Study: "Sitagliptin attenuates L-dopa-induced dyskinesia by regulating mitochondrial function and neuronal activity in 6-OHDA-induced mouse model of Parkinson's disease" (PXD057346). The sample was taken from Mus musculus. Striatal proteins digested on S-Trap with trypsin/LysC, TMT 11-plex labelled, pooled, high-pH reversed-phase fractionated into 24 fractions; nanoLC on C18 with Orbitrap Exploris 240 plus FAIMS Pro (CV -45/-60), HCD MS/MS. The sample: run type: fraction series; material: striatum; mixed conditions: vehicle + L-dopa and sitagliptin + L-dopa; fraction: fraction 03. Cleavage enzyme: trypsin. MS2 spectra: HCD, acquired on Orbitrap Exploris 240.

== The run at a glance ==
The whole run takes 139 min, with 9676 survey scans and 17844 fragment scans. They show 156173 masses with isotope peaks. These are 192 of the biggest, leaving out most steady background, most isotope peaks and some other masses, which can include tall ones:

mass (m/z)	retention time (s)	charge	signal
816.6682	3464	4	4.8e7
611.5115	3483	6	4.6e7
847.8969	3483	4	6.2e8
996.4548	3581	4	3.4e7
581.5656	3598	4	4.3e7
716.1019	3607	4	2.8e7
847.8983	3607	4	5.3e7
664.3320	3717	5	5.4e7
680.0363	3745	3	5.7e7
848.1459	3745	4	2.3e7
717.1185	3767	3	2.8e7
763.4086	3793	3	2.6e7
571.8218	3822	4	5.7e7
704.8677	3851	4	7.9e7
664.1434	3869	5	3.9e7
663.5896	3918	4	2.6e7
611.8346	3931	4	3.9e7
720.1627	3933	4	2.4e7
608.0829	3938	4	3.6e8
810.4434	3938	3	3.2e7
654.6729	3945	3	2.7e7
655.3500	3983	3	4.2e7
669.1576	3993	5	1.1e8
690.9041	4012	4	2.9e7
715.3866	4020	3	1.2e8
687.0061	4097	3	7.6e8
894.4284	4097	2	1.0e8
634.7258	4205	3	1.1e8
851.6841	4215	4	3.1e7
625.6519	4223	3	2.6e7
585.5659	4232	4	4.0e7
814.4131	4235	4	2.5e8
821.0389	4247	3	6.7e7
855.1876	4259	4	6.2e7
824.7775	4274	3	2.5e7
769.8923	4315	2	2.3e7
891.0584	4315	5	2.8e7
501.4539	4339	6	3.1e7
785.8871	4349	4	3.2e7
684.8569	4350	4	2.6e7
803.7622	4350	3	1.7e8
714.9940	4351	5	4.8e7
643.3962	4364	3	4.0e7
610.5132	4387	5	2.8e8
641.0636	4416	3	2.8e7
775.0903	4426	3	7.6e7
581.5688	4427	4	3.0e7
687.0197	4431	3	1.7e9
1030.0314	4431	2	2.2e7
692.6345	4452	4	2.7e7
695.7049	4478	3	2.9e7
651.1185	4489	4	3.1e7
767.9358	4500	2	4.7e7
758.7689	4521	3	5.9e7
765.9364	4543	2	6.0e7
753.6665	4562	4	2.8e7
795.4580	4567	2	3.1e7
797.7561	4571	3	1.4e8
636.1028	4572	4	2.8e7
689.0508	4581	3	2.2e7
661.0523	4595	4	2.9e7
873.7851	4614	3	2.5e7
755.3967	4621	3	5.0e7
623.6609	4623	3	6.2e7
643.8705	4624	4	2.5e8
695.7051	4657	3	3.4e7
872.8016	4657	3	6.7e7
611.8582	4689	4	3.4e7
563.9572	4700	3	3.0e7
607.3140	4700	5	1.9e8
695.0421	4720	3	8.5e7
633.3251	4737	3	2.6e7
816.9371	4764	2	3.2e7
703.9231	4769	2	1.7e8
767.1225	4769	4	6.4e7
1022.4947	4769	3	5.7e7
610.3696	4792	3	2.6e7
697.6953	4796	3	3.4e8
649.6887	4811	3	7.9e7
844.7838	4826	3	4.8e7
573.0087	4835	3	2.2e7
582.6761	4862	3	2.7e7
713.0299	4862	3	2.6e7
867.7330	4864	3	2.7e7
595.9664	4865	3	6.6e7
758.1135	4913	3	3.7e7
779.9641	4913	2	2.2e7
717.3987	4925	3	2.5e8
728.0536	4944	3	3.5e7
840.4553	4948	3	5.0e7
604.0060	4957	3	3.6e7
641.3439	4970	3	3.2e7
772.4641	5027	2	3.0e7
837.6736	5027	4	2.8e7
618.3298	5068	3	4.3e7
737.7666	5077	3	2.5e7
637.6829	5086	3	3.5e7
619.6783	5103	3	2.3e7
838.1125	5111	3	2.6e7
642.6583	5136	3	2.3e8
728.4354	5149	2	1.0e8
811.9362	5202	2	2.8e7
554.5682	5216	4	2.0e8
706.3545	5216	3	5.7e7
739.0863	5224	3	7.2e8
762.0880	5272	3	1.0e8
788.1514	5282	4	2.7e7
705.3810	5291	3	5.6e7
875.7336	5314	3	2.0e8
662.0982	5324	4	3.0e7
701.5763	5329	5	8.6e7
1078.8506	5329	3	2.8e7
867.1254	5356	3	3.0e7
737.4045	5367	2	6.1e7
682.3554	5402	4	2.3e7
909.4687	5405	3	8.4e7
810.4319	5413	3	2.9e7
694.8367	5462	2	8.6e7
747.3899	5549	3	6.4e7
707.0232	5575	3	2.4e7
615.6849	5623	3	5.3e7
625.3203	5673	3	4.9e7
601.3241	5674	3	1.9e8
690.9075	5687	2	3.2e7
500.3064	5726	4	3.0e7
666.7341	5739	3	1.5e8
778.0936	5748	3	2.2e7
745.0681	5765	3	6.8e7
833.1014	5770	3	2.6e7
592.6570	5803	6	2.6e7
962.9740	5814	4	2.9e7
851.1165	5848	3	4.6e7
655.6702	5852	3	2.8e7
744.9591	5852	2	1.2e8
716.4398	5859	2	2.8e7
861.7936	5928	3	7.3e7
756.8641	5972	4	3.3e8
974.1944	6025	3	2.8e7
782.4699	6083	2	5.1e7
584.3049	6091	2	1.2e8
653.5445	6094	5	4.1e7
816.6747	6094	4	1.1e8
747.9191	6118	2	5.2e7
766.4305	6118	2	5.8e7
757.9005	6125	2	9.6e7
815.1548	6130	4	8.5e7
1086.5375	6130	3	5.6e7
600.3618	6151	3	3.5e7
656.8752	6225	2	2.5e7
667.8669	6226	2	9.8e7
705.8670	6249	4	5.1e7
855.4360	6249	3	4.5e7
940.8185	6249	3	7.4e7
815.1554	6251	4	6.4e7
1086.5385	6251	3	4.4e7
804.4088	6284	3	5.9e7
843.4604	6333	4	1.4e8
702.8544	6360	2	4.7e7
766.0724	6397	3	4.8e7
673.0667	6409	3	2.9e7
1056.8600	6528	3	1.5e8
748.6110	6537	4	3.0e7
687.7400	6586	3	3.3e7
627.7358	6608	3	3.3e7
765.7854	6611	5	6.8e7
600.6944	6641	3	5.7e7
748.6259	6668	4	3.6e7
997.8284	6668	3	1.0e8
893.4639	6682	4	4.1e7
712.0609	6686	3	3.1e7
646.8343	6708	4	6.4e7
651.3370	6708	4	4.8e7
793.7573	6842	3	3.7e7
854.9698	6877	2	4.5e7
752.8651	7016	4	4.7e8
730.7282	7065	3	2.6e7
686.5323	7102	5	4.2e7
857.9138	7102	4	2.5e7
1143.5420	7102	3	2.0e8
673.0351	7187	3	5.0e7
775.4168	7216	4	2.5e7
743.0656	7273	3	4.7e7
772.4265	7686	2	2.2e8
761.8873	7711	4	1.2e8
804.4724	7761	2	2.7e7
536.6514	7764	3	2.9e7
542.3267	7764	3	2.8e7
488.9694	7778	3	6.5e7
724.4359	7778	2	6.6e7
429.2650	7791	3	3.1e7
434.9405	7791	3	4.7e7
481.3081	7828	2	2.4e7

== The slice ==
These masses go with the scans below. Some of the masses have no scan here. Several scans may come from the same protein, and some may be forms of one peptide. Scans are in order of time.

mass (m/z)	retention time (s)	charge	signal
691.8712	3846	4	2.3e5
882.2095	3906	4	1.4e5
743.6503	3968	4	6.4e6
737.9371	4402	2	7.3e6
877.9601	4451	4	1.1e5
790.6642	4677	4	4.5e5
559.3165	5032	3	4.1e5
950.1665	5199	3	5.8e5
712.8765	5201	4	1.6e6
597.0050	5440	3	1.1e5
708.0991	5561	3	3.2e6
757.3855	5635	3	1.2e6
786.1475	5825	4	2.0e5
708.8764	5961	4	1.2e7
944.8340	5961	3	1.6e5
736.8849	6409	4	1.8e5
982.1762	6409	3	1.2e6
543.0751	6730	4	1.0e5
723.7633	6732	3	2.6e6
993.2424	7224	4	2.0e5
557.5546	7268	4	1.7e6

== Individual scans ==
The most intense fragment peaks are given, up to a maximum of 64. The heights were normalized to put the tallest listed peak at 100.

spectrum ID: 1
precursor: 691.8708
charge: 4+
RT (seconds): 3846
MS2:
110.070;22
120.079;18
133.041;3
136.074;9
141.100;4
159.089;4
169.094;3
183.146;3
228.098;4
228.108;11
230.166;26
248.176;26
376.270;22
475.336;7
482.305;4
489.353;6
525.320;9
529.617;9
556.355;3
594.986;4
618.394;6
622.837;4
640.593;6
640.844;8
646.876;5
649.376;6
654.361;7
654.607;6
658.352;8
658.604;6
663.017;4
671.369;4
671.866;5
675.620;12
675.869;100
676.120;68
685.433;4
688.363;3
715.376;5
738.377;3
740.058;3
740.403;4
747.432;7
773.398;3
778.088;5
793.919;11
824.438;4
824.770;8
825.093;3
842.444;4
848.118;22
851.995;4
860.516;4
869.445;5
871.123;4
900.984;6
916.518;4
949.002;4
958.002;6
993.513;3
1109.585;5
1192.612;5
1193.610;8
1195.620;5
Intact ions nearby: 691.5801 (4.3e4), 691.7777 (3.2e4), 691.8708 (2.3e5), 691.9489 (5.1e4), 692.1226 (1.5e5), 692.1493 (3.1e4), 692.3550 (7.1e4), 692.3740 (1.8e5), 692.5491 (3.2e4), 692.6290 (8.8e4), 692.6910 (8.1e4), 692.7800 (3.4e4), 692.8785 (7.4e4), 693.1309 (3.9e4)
Peak identities:
376.270	y1
489.353	y2
618.394	y3
747.432	y4
860.516	y5
482.305	y8+++
525.320	y9+++
851.995	y10++
916.518	y11++
654.361	y12+++
1109.585	y14++
740.058	y14+++
740.403	b5-CH4SO
869.445	b6-CH4SO
675.869	p-CH4SO++++
230.166	cleaved tag
676.120	p-CH4SO++++ M+1
First choice: (+229.16)-GM(+15.99)LQEEEEEAK(+229.16)RIEELK(+229.16)
ID confidence: high

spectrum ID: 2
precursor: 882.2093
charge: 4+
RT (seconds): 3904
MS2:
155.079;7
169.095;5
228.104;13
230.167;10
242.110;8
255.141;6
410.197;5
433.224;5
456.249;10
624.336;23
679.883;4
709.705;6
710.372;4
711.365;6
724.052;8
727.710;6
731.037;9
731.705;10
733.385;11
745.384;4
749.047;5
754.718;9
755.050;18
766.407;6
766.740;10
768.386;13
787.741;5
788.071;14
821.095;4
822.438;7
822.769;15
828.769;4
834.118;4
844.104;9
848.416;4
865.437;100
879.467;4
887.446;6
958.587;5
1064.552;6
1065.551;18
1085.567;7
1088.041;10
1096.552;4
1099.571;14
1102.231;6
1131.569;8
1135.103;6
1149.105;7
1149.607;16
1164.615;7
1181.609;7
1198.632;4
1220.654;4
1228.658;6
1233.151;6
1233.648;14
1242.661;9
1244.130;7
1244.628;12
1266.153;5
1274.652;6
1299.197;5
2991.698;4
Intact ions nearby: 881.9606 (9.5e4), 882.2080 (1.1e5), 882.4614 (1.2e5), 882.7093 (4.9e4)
Peak identities:
456.249	y4
624.336	y6
711.365	y7
768.386	y8
865.437	y9
433.224	y9++
1065.551	y11
1164.615	y12
958.587	b4
731.037	b15+++
1131.569	b16++
754.718	b16+++
787.741	b17+++
255.141	y2-NH3
848.416	y9-NH3
242.110	int PGS
410.197	int PGSPA
230.167	cleaved tag
755.050	b16+++ M+1
788.071	b17+++ M+1
First choice: (+229.16)-LEK(+229.16)EPEEGM(+15.99)RESITSAVVSLPGSPAPSPR at M+1
ID confidence: high

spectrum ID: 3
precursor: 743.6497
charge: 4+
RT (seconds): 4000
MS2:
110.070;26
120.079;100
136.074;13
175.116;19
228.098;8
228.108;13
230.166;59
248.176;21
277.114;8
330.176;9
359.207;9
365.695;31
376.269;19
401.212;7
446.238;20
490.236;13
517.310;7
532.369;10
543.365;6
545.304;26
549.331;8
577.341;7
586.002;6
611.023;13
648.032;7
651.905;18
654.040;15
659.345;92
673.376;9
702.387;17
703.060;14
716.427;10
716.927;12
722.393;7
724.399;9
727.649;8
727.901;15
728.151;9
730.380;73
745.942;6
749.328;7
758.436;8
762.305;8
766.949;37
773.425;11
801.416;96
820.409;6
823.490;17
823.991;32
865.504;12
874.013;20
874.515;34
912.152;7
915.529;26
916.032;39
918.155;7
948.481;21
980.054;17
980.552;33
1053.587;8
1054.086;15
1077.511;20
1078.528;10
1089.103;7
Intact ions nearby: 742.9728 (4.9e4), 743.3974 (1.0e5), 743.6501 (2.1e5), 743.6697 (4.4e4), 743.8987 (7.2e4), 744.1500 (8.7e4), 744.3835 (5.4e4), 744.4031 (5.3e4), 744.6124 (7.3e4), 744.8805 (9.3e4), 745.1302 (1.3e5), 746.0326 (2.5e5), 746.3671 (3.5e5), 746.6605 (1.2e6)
Peak identities:
175.116	y1
532.369	y2
651.905	y7++
716.427	y8++
766.949	y9++
823.490	y10++
549.331	y10+++
874.013	y11++
359.207	b1
446.238	b2
545.304	b3
659.345	b4
730.380	b5
801.416	b6
948.481	b7
758.436	y9-NH3++
865.504	y11-NH3++
517.310	a3
702.387	a5
773.425	a6
277.114	int FE
120.079	immonium F
230.166	cleaved tag
716.927	y8++ M+1
823.991	y10++ M+1
874.515	y11++ M+1
First choice: (+229.16)-ESVNAAFEM(+15.99)TLTEGNK(+229.16)LEK(+229.16)R at M+1
ID confidence: very high

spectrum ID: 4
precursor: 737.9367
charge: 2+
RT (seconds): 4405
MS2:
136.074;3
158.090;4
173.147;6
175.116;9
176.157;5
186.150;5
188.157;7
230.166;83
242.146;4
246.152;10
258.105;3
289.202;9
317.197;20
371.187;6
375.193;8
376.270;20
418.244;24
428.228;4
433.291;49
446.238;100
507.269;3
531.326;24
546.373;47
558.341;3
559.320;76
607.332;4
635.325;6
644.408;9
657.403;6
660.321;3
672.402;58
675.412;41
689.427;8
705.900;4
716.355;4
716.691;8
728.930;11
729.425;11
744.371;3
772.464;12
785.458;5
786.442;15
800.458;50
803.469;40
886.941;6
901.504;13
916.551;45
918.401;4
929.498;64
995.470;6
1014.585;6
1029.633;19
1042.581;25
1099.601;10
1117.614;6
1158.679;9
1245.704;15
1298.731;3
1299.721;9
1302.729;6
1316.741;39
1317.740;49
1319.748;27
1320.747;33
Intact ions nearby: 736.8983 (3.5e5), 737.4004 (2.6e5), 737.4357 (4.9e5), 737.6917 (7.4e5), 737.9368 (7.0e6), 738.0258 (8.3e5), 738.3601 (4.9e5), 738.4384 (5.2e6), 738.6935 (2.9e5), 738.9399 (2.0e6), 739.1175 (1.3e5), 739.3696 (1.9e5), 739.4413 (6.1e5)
Peak identities:
376.270	y1
433.291	y2
546.373	y3
675.412	y4
803.469	y5
916.551	y6
1029.633	y7
1158.679	y8
317.197	b1
446.238	b2
559.320	b3
672.402	b4
800.458	b5
929.498	b6
1042.581	b7
1099.601	b8
657.403	y4-H2O
785.458	y5-H2O
786.442	y5-NH3
428.228	b2-H2O
289.202	a1
418.244	a2
531.326	a3
644.408	a4
772.464	a5
901.504	a6
1014.585	a7
728.930	p-H2O++
729.425	p-NH3++
242.146	int LQ
258.105	int QE
371.187	int LQE
230.166	cleaved tag
First choice: (+229.16)-SEILQELGK(+229.16)
ID confidence: very high

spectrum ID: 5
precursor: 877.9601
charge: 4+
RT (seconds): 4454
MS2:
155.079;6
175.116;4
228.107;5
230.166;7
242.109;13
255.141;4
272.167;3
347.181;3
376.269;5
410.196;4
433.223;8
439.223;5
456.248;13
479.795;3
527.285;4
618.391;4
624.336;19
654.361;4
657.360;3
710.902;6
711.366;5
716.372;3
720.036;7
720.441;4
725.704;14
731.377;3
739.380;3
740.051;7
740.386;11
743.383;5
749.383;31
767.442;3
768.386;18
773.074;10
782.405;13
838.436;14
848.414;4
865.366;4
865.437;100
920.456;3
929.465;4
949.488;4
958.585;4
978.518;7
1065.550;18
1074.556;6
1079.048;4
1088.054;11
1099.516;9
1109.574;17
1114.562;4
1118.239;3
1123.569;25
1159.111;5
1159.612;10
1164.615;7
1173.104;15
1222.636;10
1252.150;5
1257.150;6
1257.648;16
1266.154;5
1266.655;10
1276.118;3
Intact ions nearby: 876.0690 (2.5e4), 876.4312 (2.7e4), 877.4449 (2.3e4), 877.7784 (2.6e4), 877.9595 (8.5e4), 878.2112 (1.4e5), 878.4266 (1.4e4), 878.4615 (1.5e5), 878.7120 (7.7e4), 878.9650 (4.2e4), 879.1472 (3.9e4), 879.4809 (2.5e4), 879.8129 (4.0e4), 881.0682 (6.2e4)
Peak identities:
175.116	y1
272.167	y2
456.248	y4
527.285	y5
624.336	y6
711.366	y7
768.386	y8
865.437	y9
433.223	y9++
978.518	y10
1065.550	y11
1164.615	y12
1276.118	y25++
958.585	b4
479.795	b4++
657.360	b7++
1088.054	b15++
725.704	b15+++
1123.569	b16++
749.383	b16+++
1173.104	b17++
782.405	b17+++
1222.636	b18++
1266.154	b19++
255.141	y2-NH3
439.223	y4-NH3
347.181	y7-H2O++
848.414	y9-NH3
1079.048	b15-H2O++
1114.562	b16-H2O++
1257.150	b19-H2O++
1257.648	b19-NH3++
155.079	int PG
242.109	int PGS
410.196	int PGSPA
230.166	cleaved tag
1266.655	b19++ M+1
First choice: (+229.16)-LEK(+229.16)EPEEGMRESITSAVVSLPGSPAPSPR
ID confidence: very high

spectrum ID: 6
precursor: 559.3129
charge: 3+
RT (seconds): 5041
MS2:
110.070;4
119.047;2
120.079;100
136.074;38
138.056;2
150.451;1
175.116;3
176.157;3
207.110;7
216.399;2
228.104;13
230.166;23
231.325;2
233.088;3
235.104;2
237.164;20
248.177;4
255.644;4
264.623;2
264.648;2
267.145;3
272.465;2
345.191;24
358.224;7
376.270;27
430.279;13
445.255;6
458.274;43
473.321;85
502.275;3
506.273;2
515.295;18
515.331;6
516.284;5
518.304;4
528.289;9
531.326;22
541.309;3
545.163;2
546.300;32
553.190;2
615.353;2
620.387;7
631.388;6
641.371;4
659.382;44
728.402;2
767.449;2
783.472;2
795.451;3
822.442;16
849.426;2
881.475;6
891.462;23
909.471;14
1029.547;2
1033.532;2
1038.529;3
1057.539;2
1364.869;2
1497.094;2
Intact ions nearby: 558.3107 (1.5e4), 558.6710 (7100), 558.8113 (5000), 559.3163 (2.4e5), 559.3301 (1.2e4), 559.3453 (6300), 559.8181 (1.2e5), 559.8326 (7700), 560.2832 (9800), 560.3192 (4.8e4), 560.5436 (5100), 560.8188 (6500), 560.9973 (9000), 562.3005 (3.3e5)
Peak identities:
376.270	y1
473.321	y2
237.164	y2++
620.387	y3
767.449	y4
358.224	b1
445.255	b2
546.300	b3
659.382	b4
822.442	b5
909.471	b6
528.289	b3-H2O
641.371	b4-H2O
891.462	b6-H2O
1038.529	b7-H2O
518.304	a3
631.388	a4
881.475	a6
207.110	int SF-CO
235.104	int SF
120.079	immonium F
136.074	immonium Y
230.166	cleaved tag
First choice: (+229.16)-QSTLYSFFPK(+229.16)
ID confidence: very high

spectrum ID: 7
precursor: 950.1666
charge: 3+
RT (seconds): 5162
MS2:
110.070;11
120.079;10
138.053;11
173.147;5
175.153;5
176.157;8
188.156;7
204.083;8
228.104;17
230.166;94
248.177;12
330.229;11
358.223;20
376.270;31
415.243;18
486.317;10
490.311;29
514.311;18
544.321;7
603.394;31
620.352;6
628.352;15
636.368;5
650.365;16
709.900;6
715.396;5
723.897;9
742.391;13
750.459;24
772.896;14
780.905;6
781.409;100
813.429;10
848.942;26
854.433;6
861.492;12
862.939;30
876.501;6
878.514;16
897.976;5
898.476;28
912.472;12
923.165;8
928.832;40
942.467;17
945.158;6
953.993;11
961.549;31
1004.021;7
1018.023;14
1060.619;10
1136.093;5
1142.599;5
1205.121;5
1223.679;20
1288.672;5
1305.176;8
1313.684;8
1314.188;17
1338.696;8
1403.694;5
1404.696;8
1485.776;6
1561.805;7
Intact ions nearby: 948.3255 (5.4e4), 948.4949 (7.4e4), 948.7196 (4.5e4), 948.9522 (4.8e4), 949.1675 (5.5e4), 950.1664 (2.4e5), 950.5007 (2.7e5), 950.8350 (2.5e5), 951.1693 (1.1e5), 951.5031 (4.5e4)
Peak identities:
376.270	y1
490.311	y2
603.394	y3
750.459	y4
878.514	y5
358.223	b1
415.243	b2
514.311	b3
628.352	b4
742.391	b5
813.429	b6
942.467	b7
650.365	b8++
723.897	b9++
1561.805	b10
781.409	b10++
862.939	b11++
912.472	b12++
861.492	y5-NH3
961.549	y6-CH4SO
1060.619	y7-CH4SO
1223.679	y8-CH4SO
1338.696	y9-CH4SO
1485.776	y10-CH4SO
772.896	b10-NH3++
854.433	b11-NH3++
330.229	a1
486.317	a3
928.832	p-CH4SO+++
620.352	int K(+229.16)FD
120.079	immonium F
230.166	cleaved tag
First choice: (+229.16)-QGVNNAEK(+229.16)FDYVM(+15.99)QFLNK(+229.16)
ID confidence: very high

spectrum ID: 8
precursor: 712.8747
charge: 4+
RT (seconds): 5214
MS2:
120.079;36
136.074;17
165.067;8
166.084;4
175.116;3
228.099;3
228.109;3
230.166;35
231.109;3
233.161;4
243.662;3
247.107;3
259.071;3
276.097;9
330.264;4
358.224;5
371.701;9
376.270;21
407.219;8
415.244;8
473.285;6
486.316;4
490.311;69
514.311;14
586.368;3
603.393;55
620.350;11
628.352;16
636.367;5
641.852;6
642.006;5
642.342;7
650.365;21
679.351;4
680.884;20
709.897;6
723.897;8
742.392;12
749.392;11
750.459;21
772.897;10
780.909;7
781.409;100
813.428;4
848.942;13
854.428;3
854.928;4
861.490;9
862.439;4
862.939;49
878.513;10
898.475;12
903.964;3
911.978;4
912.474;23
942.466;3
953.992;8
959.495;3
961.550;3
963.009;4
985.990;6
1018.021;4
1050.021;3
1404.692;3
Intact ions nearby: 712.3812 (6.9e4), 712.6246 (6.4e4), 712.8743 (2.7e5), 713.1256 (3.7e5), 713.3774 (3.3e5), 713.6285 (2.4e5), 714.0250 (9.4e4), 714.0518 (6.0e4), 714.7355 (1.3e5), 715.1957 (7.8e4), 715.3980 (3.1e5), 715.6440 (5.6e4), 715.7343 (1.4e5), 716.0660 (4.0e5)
Same neutral mass as scan 7, at another charge. Shared peaks include scan 7's b10++, b11++, b12++, y1, y2, y3, y4 and y5.
Peak identities:
376.270	y1
490.311	y2
603.393	y3
750.459	y4
878.513	y5
358.224	b1
415.244	b2
514.311	b3
628.352	b4
742.392	b5
813.428	b6
942.466	b7
650.365	b8++
723.897	b9++
781.409	b10++
862.939	b11++
912.474	b12++
985.990	b13++
1050.021	b14++
473.285	y2-NH3
586.368	y3-NH3
861.490	y5-NH3
961.550	y6-CH4SO
641.852	b8-NH3++
772.897	b10-NH3++
854.428	b11-NH3++
903.964	b12-NH3++
486.316	a3
247.107	int VM(+15.99)
276.097	int M(+15.99)Q
620.350	int K(+229.16)FD
749.392	int EK(+229.16)FD
120.079	immonium F
136.074	immonium Y
230.166	cleaved tag
854.928	b11-NH3++ M+1
First choice: (+229.16)-QGVNNAEK(+229.16)FDYVM(+15.99)QFLNK(+229.16)
ID confidence: very high

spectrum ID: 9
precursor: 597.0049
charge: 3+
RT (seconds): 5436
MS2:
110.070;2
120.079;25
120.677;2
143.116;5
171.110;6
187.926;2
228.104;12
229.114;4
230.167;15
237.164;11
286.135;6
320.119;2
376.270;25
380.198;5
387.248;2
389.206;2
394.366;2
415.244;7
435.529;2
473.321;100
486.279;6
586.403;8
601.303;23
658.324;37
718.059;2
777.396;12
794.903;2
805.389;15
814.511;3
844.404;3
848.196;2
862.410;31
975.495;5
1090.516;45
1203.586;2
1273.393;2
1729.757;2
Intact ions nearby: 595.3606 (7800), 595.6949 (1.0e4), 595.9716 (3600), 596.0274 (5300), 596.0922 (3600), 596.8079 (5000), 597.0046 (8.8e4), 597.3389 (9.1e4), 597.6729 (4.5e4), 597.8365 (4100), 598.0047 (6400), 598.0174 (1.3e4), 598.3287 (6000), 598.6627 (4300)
Peak identities:
376.270	y1
473.321	y2
237.164	y2++
586.403	y3
814.511	y5
415.244	b2
486.279	b3
601.303	b4
658.324	b5
805.389	b6
862.410	b7
975.495	b8
1090.516	b9
844.404	b7-H2O
387.248	a2
777.396	a6
143.116	int GL-CO
171.110	int GL
229.114	int LD
286.135	int GLD
320.119	int DGF
120.079	immonium F
230.167	cleaved tag
First choice: (+229.16)-GQADGFGLDILPK(+229.16)
ID confidence: very high

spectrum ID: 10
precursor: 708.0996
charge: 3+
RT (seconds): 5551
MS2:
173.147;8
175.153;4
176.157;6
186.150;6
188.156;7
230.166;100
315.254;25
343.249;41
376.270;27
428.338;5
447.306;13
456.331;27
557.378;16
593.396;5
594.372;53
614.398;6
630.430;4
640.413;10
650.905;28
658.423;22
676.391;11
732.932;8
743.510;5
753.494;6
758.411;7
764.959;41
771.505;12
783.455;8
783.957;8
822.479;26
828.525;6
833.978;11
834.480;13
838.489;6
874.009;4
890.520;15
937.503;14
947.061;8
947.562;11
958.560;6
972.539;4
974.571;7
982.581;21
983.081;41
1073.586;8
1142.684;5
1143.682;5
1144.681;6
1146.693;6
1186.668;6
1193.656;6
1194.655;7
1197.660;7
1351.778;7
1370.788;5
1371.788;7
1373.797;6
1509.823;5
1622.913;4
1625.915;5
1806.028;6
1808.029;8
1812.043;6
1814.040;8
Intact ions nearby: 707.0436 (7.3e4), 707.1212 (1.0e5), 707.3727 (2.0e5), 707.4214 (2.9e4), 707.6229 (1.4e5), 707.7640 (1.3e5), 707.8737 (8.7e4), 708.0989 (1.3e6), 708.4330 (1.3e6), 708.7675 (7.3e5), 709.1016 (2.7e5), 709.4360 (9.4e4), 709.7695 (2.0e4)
Peak identities:
376.270	y1
447.306	y2
594.372	y3
822.479	y5
937.503	y6
1351.778	y8
676.391	y8++
732.932	y9++
783.455	y10++
833.978	y11++
890.520	y12++
343.249	b1
456.331	b2
557.378	b3
658.423	b4
771.505	b5
828.525	b6
593.396	b7++
650.905	b8++
764.959	b10++
838.489	b11++
874.009	b12++
640.413	b4-H2O
753.494	b5-H2O
315.254	a1
428.338	a2
630.430	a4
743.510	a5
230.166	cleaved tag
783.957	y10++ M+1
834.480	y11++ M+1
First choice: (+229.16)-LLTTIGK(+229.16)DLDFAK(+229.16)
ID confidence: very high

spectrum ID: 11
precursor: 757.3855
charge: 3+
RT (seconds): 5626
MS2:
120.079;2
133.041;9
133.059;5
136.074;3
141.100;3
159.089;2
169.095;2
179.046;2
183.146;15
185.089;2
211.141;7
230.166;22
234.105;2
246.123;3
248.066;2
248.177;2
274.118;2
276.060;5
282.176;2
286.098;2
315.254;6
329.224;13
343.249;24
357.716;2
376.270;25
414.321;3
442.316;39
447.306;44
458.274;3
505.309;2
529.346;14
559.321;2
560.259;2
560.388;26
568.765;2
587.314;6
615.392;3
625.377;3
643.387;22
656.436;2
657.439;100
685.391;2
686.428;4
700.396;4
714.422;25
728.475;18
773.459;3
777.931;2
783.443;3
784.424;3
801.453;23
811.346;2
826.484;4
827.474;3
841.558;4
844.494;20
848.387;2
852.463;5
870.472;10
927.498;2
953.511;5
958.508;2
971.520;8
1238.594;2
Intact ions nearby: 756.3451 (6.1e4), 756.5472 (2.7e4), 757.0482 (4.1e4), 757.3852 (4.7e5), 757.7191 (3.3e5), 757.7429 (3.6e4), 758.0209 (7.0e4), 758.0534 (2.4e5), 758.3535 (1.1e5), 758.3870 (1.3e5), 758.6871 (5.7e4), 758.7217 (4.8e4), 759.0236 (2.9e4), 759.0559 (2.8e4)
Peak identities: no ion series assigned
First choice: unassigned

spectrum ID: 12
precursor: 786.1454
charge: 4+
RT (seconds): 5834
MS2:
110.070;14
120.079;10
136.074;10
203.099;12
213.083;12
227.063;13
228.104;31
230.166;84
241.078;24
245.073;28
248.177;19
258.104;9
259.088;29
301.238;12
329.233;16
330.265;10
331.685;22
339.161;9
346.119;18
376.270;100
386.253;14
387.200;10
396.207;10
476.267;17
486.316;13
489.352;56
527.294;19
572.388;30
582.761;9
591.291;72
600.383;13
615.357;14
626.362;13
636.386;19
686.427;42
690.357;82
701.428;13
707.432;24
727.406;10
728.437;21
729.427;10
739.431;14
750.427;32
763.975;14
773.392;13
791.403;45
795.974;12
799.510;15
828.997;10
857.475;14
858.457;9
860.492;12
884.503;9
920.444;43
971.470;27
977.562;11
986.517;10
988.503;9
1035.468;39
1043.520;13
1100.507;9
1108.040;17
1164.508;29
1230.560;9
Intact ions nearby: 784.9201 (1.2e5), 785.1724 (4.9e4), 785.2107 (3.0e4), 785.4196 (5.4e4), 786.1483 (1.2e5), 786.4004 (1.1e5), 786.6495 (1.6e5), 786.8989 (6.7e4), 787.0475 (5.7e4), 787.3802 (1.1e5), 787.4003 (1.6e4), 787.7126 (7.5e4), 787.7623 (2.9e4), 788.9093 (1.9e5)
Peak identities:
376.270	y1
489.352	y2
636.386	y3
750.427	y4
739.431	y8++
795.974	y9++
860.492	y10++
329.233	b1
476.267	b2
591.291	b3
690.357	b4
791.403	b5
920.444	b6
1035.468	b7
1164.508	b8
572.388	y3-CH4SO
686.427	y4-CH4SO
799.510	y5-CH4SO
707.432	y8-CH4SO++
763.975	y9-CH4SO++
527.294	b3-CH4SO
626.362	b4-CH4SO
727.406	b5-CH4SO
773.392	b5-H2O
971.470	b7-CH4SO
1100.507	b8-CH4SO
301.238	a1
227.063	int ED-H2O
241.078	int EE-H2O
245.073	int ED
258.104	int QE
259.088	int EE
346.119	int TED
486.316	int K(+229.16)Q
600.383	int EIK(+229.16)
615.357	int K(+229.16)QE
728.437	int EIK(+229.16)Q
729.427	int EEIK(+229.16)
230.166	cleaved tag
First choice: (+229.16)-VM(+15.99)DVTEDEEEEIK(+229.16)QEINM(+15.99)LK(+229.16)
ID confidence: very high

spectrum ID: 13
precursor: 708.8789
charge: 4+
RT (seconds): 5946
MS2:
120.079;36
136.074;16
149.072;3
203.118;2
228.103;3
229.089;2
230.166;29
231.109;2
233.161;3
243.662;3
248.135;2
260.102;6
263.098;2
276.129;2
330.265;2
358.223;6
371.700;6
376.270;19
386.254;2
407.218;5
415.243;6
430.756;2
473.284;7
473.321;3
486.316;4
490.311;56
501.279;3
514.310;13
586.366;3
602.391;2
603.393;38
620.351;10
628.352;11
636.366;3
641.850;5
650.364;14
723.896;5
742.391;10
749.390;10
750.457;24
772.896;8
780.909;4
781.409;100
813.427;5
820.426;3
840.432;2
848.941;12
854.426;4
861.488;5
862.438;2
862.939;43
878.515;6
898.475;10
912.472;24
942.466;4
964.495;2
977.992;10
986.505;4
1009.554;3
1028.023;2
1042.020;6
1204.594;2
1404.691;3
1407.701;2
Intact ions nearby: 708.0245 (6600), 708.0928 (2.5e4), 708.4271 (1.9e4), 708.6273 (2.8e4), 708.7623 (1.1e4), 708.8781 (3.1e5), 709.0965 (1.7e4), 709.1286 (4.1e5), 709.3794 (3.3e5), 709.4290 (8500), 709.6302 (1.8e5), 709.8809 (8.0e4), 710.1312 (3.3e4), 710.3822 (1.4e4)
Compared with scan 8, this peptide measures about 15.98 Da lighter. Recurring here: scan 8's b10++, b11++, b12++, y1, y2, y3, y4 and y5. Moved by the same mass, divided by the ion's charge: scan 8's b13++ to 977.992, b14++ to 1042.020.
Peak identities:
376.270	y1
490.311	y2
603.393	y3
750.457	y4
878.515	y5
1009.554	y6
358.223	b1
415.243	b2
514.310	b3
628.352	b4
742.391	b5
813.427	b6
942.466	b7
650.364	b8++
723.896	b9++
781.409	b10++
862.939	b11++
912.472	b12++
977.992	b13++
1042.020	b14++
473.284	y2-NH3
586.366	y3-NH3
861.488	y5-NH3
641.850	b8-NH3++
772.896	b10-NH3++
854.426	b11-NH3++
486.316	a3
229.089	int NN
248.135	int QF-CO
260.102	int MQ
263.098	int FD
276.129	int QF
620.351	int K(+229.16)FD
749.390	int EK(+229.16)FD
120.079	immonium F
136.074	immonium Y
230.166	cleaved tag
First choice: (+229.16)-QGVNNAEK(+229.16)FDYVMQFLNK(+229.16)
ID confidence: very high

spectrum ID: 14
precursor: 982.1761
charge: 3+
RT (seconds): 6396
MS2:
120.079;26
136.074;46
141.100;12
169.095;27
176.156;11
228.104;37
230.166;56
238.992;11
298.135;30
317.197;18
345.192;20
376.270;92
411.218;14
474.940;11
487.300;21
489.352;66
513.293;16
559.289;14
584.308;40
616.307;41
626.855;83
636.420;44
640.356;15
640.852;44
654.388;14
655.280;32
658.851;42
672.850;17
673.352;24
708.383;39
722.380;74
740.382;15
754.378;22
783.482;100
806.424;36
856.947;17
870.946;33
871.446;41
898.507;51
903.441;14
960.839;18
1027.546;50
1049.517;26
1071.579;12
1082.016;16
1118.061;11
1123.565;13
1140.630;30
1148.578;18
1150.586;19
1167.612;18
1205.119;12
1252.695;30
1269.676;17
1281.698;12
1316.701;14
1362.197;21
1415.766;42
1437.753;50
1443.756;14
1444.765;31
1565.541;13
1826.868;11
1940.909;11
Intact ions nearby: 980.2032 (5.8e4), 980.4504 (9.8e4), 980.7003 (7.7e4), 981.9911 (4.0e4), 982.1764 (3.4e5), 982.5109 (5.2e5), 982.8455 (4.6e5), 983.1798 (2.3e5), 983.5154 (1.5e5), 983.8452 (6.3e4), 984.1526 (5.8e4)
Peak identities:
376.270	y1
489.352	y2
636.420	y3
783.482	y4
898.507	y5
1027.546	y6
1140.630	y7
1269.676	y8
1437.753	y10
345.192	b1
559.289	b8++
616.307	b9++
672.850	b10++
754.378	b11++
654.388	b4-CH4SO
1167.612	b9-CH4SO
1443.756	b11-CH4SO
317.197	a1
960.839	p-CH4SO+++
298.135	int PAE
411.218	int PAEL
655.280	int PAELED
120.079	immonium F
136.074	immonium Y
230.166	cleaved tag
673.352	b10++ M+1
First choice: (+229.16)-DM(+15.99)IIRGGENIYPAELEDFFLK(+229.16)
ID confidence: very high

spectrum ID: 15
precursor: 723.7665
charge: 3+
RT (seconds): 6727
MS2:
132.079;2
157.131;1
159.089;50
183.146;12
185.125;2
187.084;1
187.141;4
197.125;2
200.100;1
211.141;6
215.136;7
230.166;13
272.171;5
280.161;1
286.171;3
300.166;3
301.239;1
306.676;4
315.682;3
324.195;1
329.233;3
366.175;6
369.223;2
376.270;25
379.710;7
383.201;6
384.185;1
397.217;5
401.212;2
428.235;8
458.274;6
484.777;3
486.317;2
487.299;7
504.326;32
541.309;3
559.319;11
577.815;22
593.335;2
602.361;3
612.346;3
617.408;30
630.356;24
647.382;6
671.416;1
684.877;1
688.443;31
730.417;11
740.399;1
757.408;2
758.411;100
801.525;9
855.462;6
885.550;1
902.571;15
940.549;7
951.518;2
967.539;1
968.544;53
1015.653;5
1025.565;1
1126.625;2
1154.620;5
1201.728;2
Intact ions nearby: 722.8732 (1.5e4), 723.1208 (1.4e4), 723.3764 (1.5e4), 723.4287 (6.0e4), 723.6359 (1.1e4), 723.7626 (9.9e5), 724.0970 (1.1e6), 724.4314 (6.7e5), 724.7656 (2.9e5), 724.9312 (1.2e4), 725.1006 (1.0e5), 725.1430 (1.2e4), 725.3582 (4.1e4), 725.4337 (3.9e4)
Peak identities:
376.270	y1
504.326	y2
617.408	y3
688.443	y4
801.525	y5
902.571	y6
1015.653	y7
1201.728	y8
329.233	b1
458.274	b2
559.319	b3
630.356	b4
758.411	b5
855.462	b6
968.544	b7
1154.620	b8
486.317	y2-H2O
487.299	y2-NH3
671.416	y4-NH3
885.550	y6-NH3
541.309	b3-H2O
612.346	b4-H2O
740.399	b5-H2O
951.518	b7-NH3
301.239	a1
602.361	a4
730.417	a5
940.549	a7
1126.625	a8
157.131	int LA-CO
183.146	int PL-CO
185.125	int LA
187.141	int IT-CO
197.125	int IT-H2O
200.100	int AQ
211.141	int PL
215.136	int IT
272.171	int LW-CO
286.171	int TLA
300.166	int LW
383.201	int WIT-H2O
397.217	int PLW
401.212	int WIT
159.089	immonium W
230.166	cleaved tag
First choice: (+229.16)-VETAQPLWITLALQK(+229.16)
ID confidence: very high

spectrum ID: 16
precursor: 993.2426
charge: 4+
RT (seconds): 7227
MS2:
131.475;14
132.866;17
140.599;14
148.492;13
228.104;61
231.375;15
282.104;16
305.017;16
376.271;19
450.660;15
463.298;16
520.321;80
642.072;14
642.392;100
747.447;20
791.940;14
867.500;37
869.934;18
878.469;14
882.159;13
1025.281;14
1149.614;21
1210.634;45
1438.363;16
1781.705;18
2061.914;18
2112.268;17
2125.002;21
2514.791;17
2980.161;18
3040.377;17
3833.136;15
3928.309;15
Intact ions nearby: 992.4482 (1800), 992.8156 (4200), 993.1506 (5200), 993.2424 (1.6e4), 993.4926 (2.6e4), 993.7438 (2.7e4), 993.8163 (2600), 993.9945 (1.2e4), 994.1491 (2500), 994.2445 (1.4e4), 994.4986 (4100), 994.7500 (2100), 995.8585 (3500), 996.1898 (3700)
Peak identities:
376.271	y1
463.298	y2
520.321	y3
747.447	y5
1149.614	y9
642.392	b4
867.500	b6
1210.634	b9
First choice: (+229.16)-GLLEPQIDDPDSNLEEVIDEAN(+0.98)ALTSVDNLGSK(+229.16)
ID confidence: very low
Runners-up: (+229.16)-GLLEPQIDDPDSN(+0.98)LEEVIDEANALTSVDNLGSK(+229.16), very low

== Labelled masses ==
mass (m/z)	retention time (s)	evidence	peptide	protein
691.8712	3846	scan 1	(+229.16)-GM(+15.99)LQEEEEEAK(+229.16)RIEELK(+229.16)	Cracd
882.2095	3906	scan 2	(+229.16)-LEK(+229.16)EPEEGM(+15.99)RESITSAVVSLPGSPAPSPR at M+1	Fmn2
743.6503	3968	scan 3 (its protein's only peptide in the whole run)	(+229.16)-ESVNAAFEM(+15.99)TLTEGNK(+229.16)LEK(+229.16)R at M+1	Echs1 (rests on one peptide)
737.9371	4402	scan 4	(+229.16)-SEILQELGK(+229.16)	Gls
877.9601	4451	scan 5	(+229.16)-LEK(+229.16)EPEEGMRESITSAVVSLPGSPAPSPR	Fmn2
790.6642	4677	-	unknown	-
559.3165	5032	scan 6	(+229.16)-QSTLYSFFPK(+229.16)	Msh6
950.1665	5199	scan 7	(+229.16)-QGVNNAEK(+229.16)FDYVM(+15.99)QFLNK(+229.16)	Gls
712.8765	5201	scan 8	(+229.16)-QGVNNAEK(+229.16)FDYVM(+15.99)QFLNK(+229.16)	Gls
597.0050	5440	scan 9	(+229.16)-GQADGFGLDILPK(+229.16)	Fmn2
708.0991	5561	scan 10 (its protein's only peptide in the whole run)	(+229.16)-LLTTIGK(+229.16)DLDFAK(+229.16)	Eif4g1 (rests on one peptide)
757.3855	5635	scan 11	unknown	-
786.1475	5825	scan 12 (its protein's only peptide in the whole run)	(+229.16)-VM(+15.99)DVTEDEEEEIK(+229.16)QEINM(+15.99)LK(+229.16)	Mink1 (rests on one peptide)
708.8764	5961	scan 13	(+229.16)-QGVNNAEK(+229.16)FDYVMQFLNK(+229.16)	Gls
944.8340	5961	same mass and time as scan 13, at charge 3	(+229.16)-QGVNNAEK(+229.16)FDYVMQFLNK(+229.16)	Gls
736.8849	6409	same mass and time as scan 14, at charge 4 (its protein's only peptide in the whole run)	(+229.16)-DM(+15.99)IIRGGENIYPAELEDFFLK(+229.16)	Acsf2 (rests on one peptide)
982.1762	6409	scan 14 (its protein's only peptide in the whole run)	(+229.16)-DM(+15.99)IIRGGENIYPAELEDFFLK(+229.16)	Acsf2 (rests on one peptide)
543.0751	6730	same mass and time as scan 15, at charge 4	(+229.16)-VETAQPLWITLALQK(+229.16)	Cracd
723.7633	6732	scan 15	(+229.16)-VETAQPLWITLALQK(+229.16)	Cracd
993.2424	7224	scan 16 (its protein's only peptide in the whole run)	(+229.16)-GLLEPQIDDPDSNLEEVIDEAN(+0.98)ALTSVDNLGSK(+229.16) (only a guess)	Endod1, if the peptide is right (rests on one peptide)
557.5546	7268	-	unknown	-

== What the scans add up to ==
- Scans 1 and 15: 2 peptides of Capping protein-inhibiting regulator of actin dynamics (Cracd, Q5PR69). These scans cover residues 462-478 and 1140-1154 of its 1291 residues.
- Scans 2, 5 and 9: 2 peptides of Formin-2 (Fmn2, Q9JL04). These scans cover residues 355-383 and 1365-1377 of its 1578 residues.
- Scans 4, 7, 8 and 13: 2 peptides of Glutaminase kidney isoform, mitochondrial (Gls, D3Z7P3). These scans cover residues 77-85 and 352-369 of its 674 residues.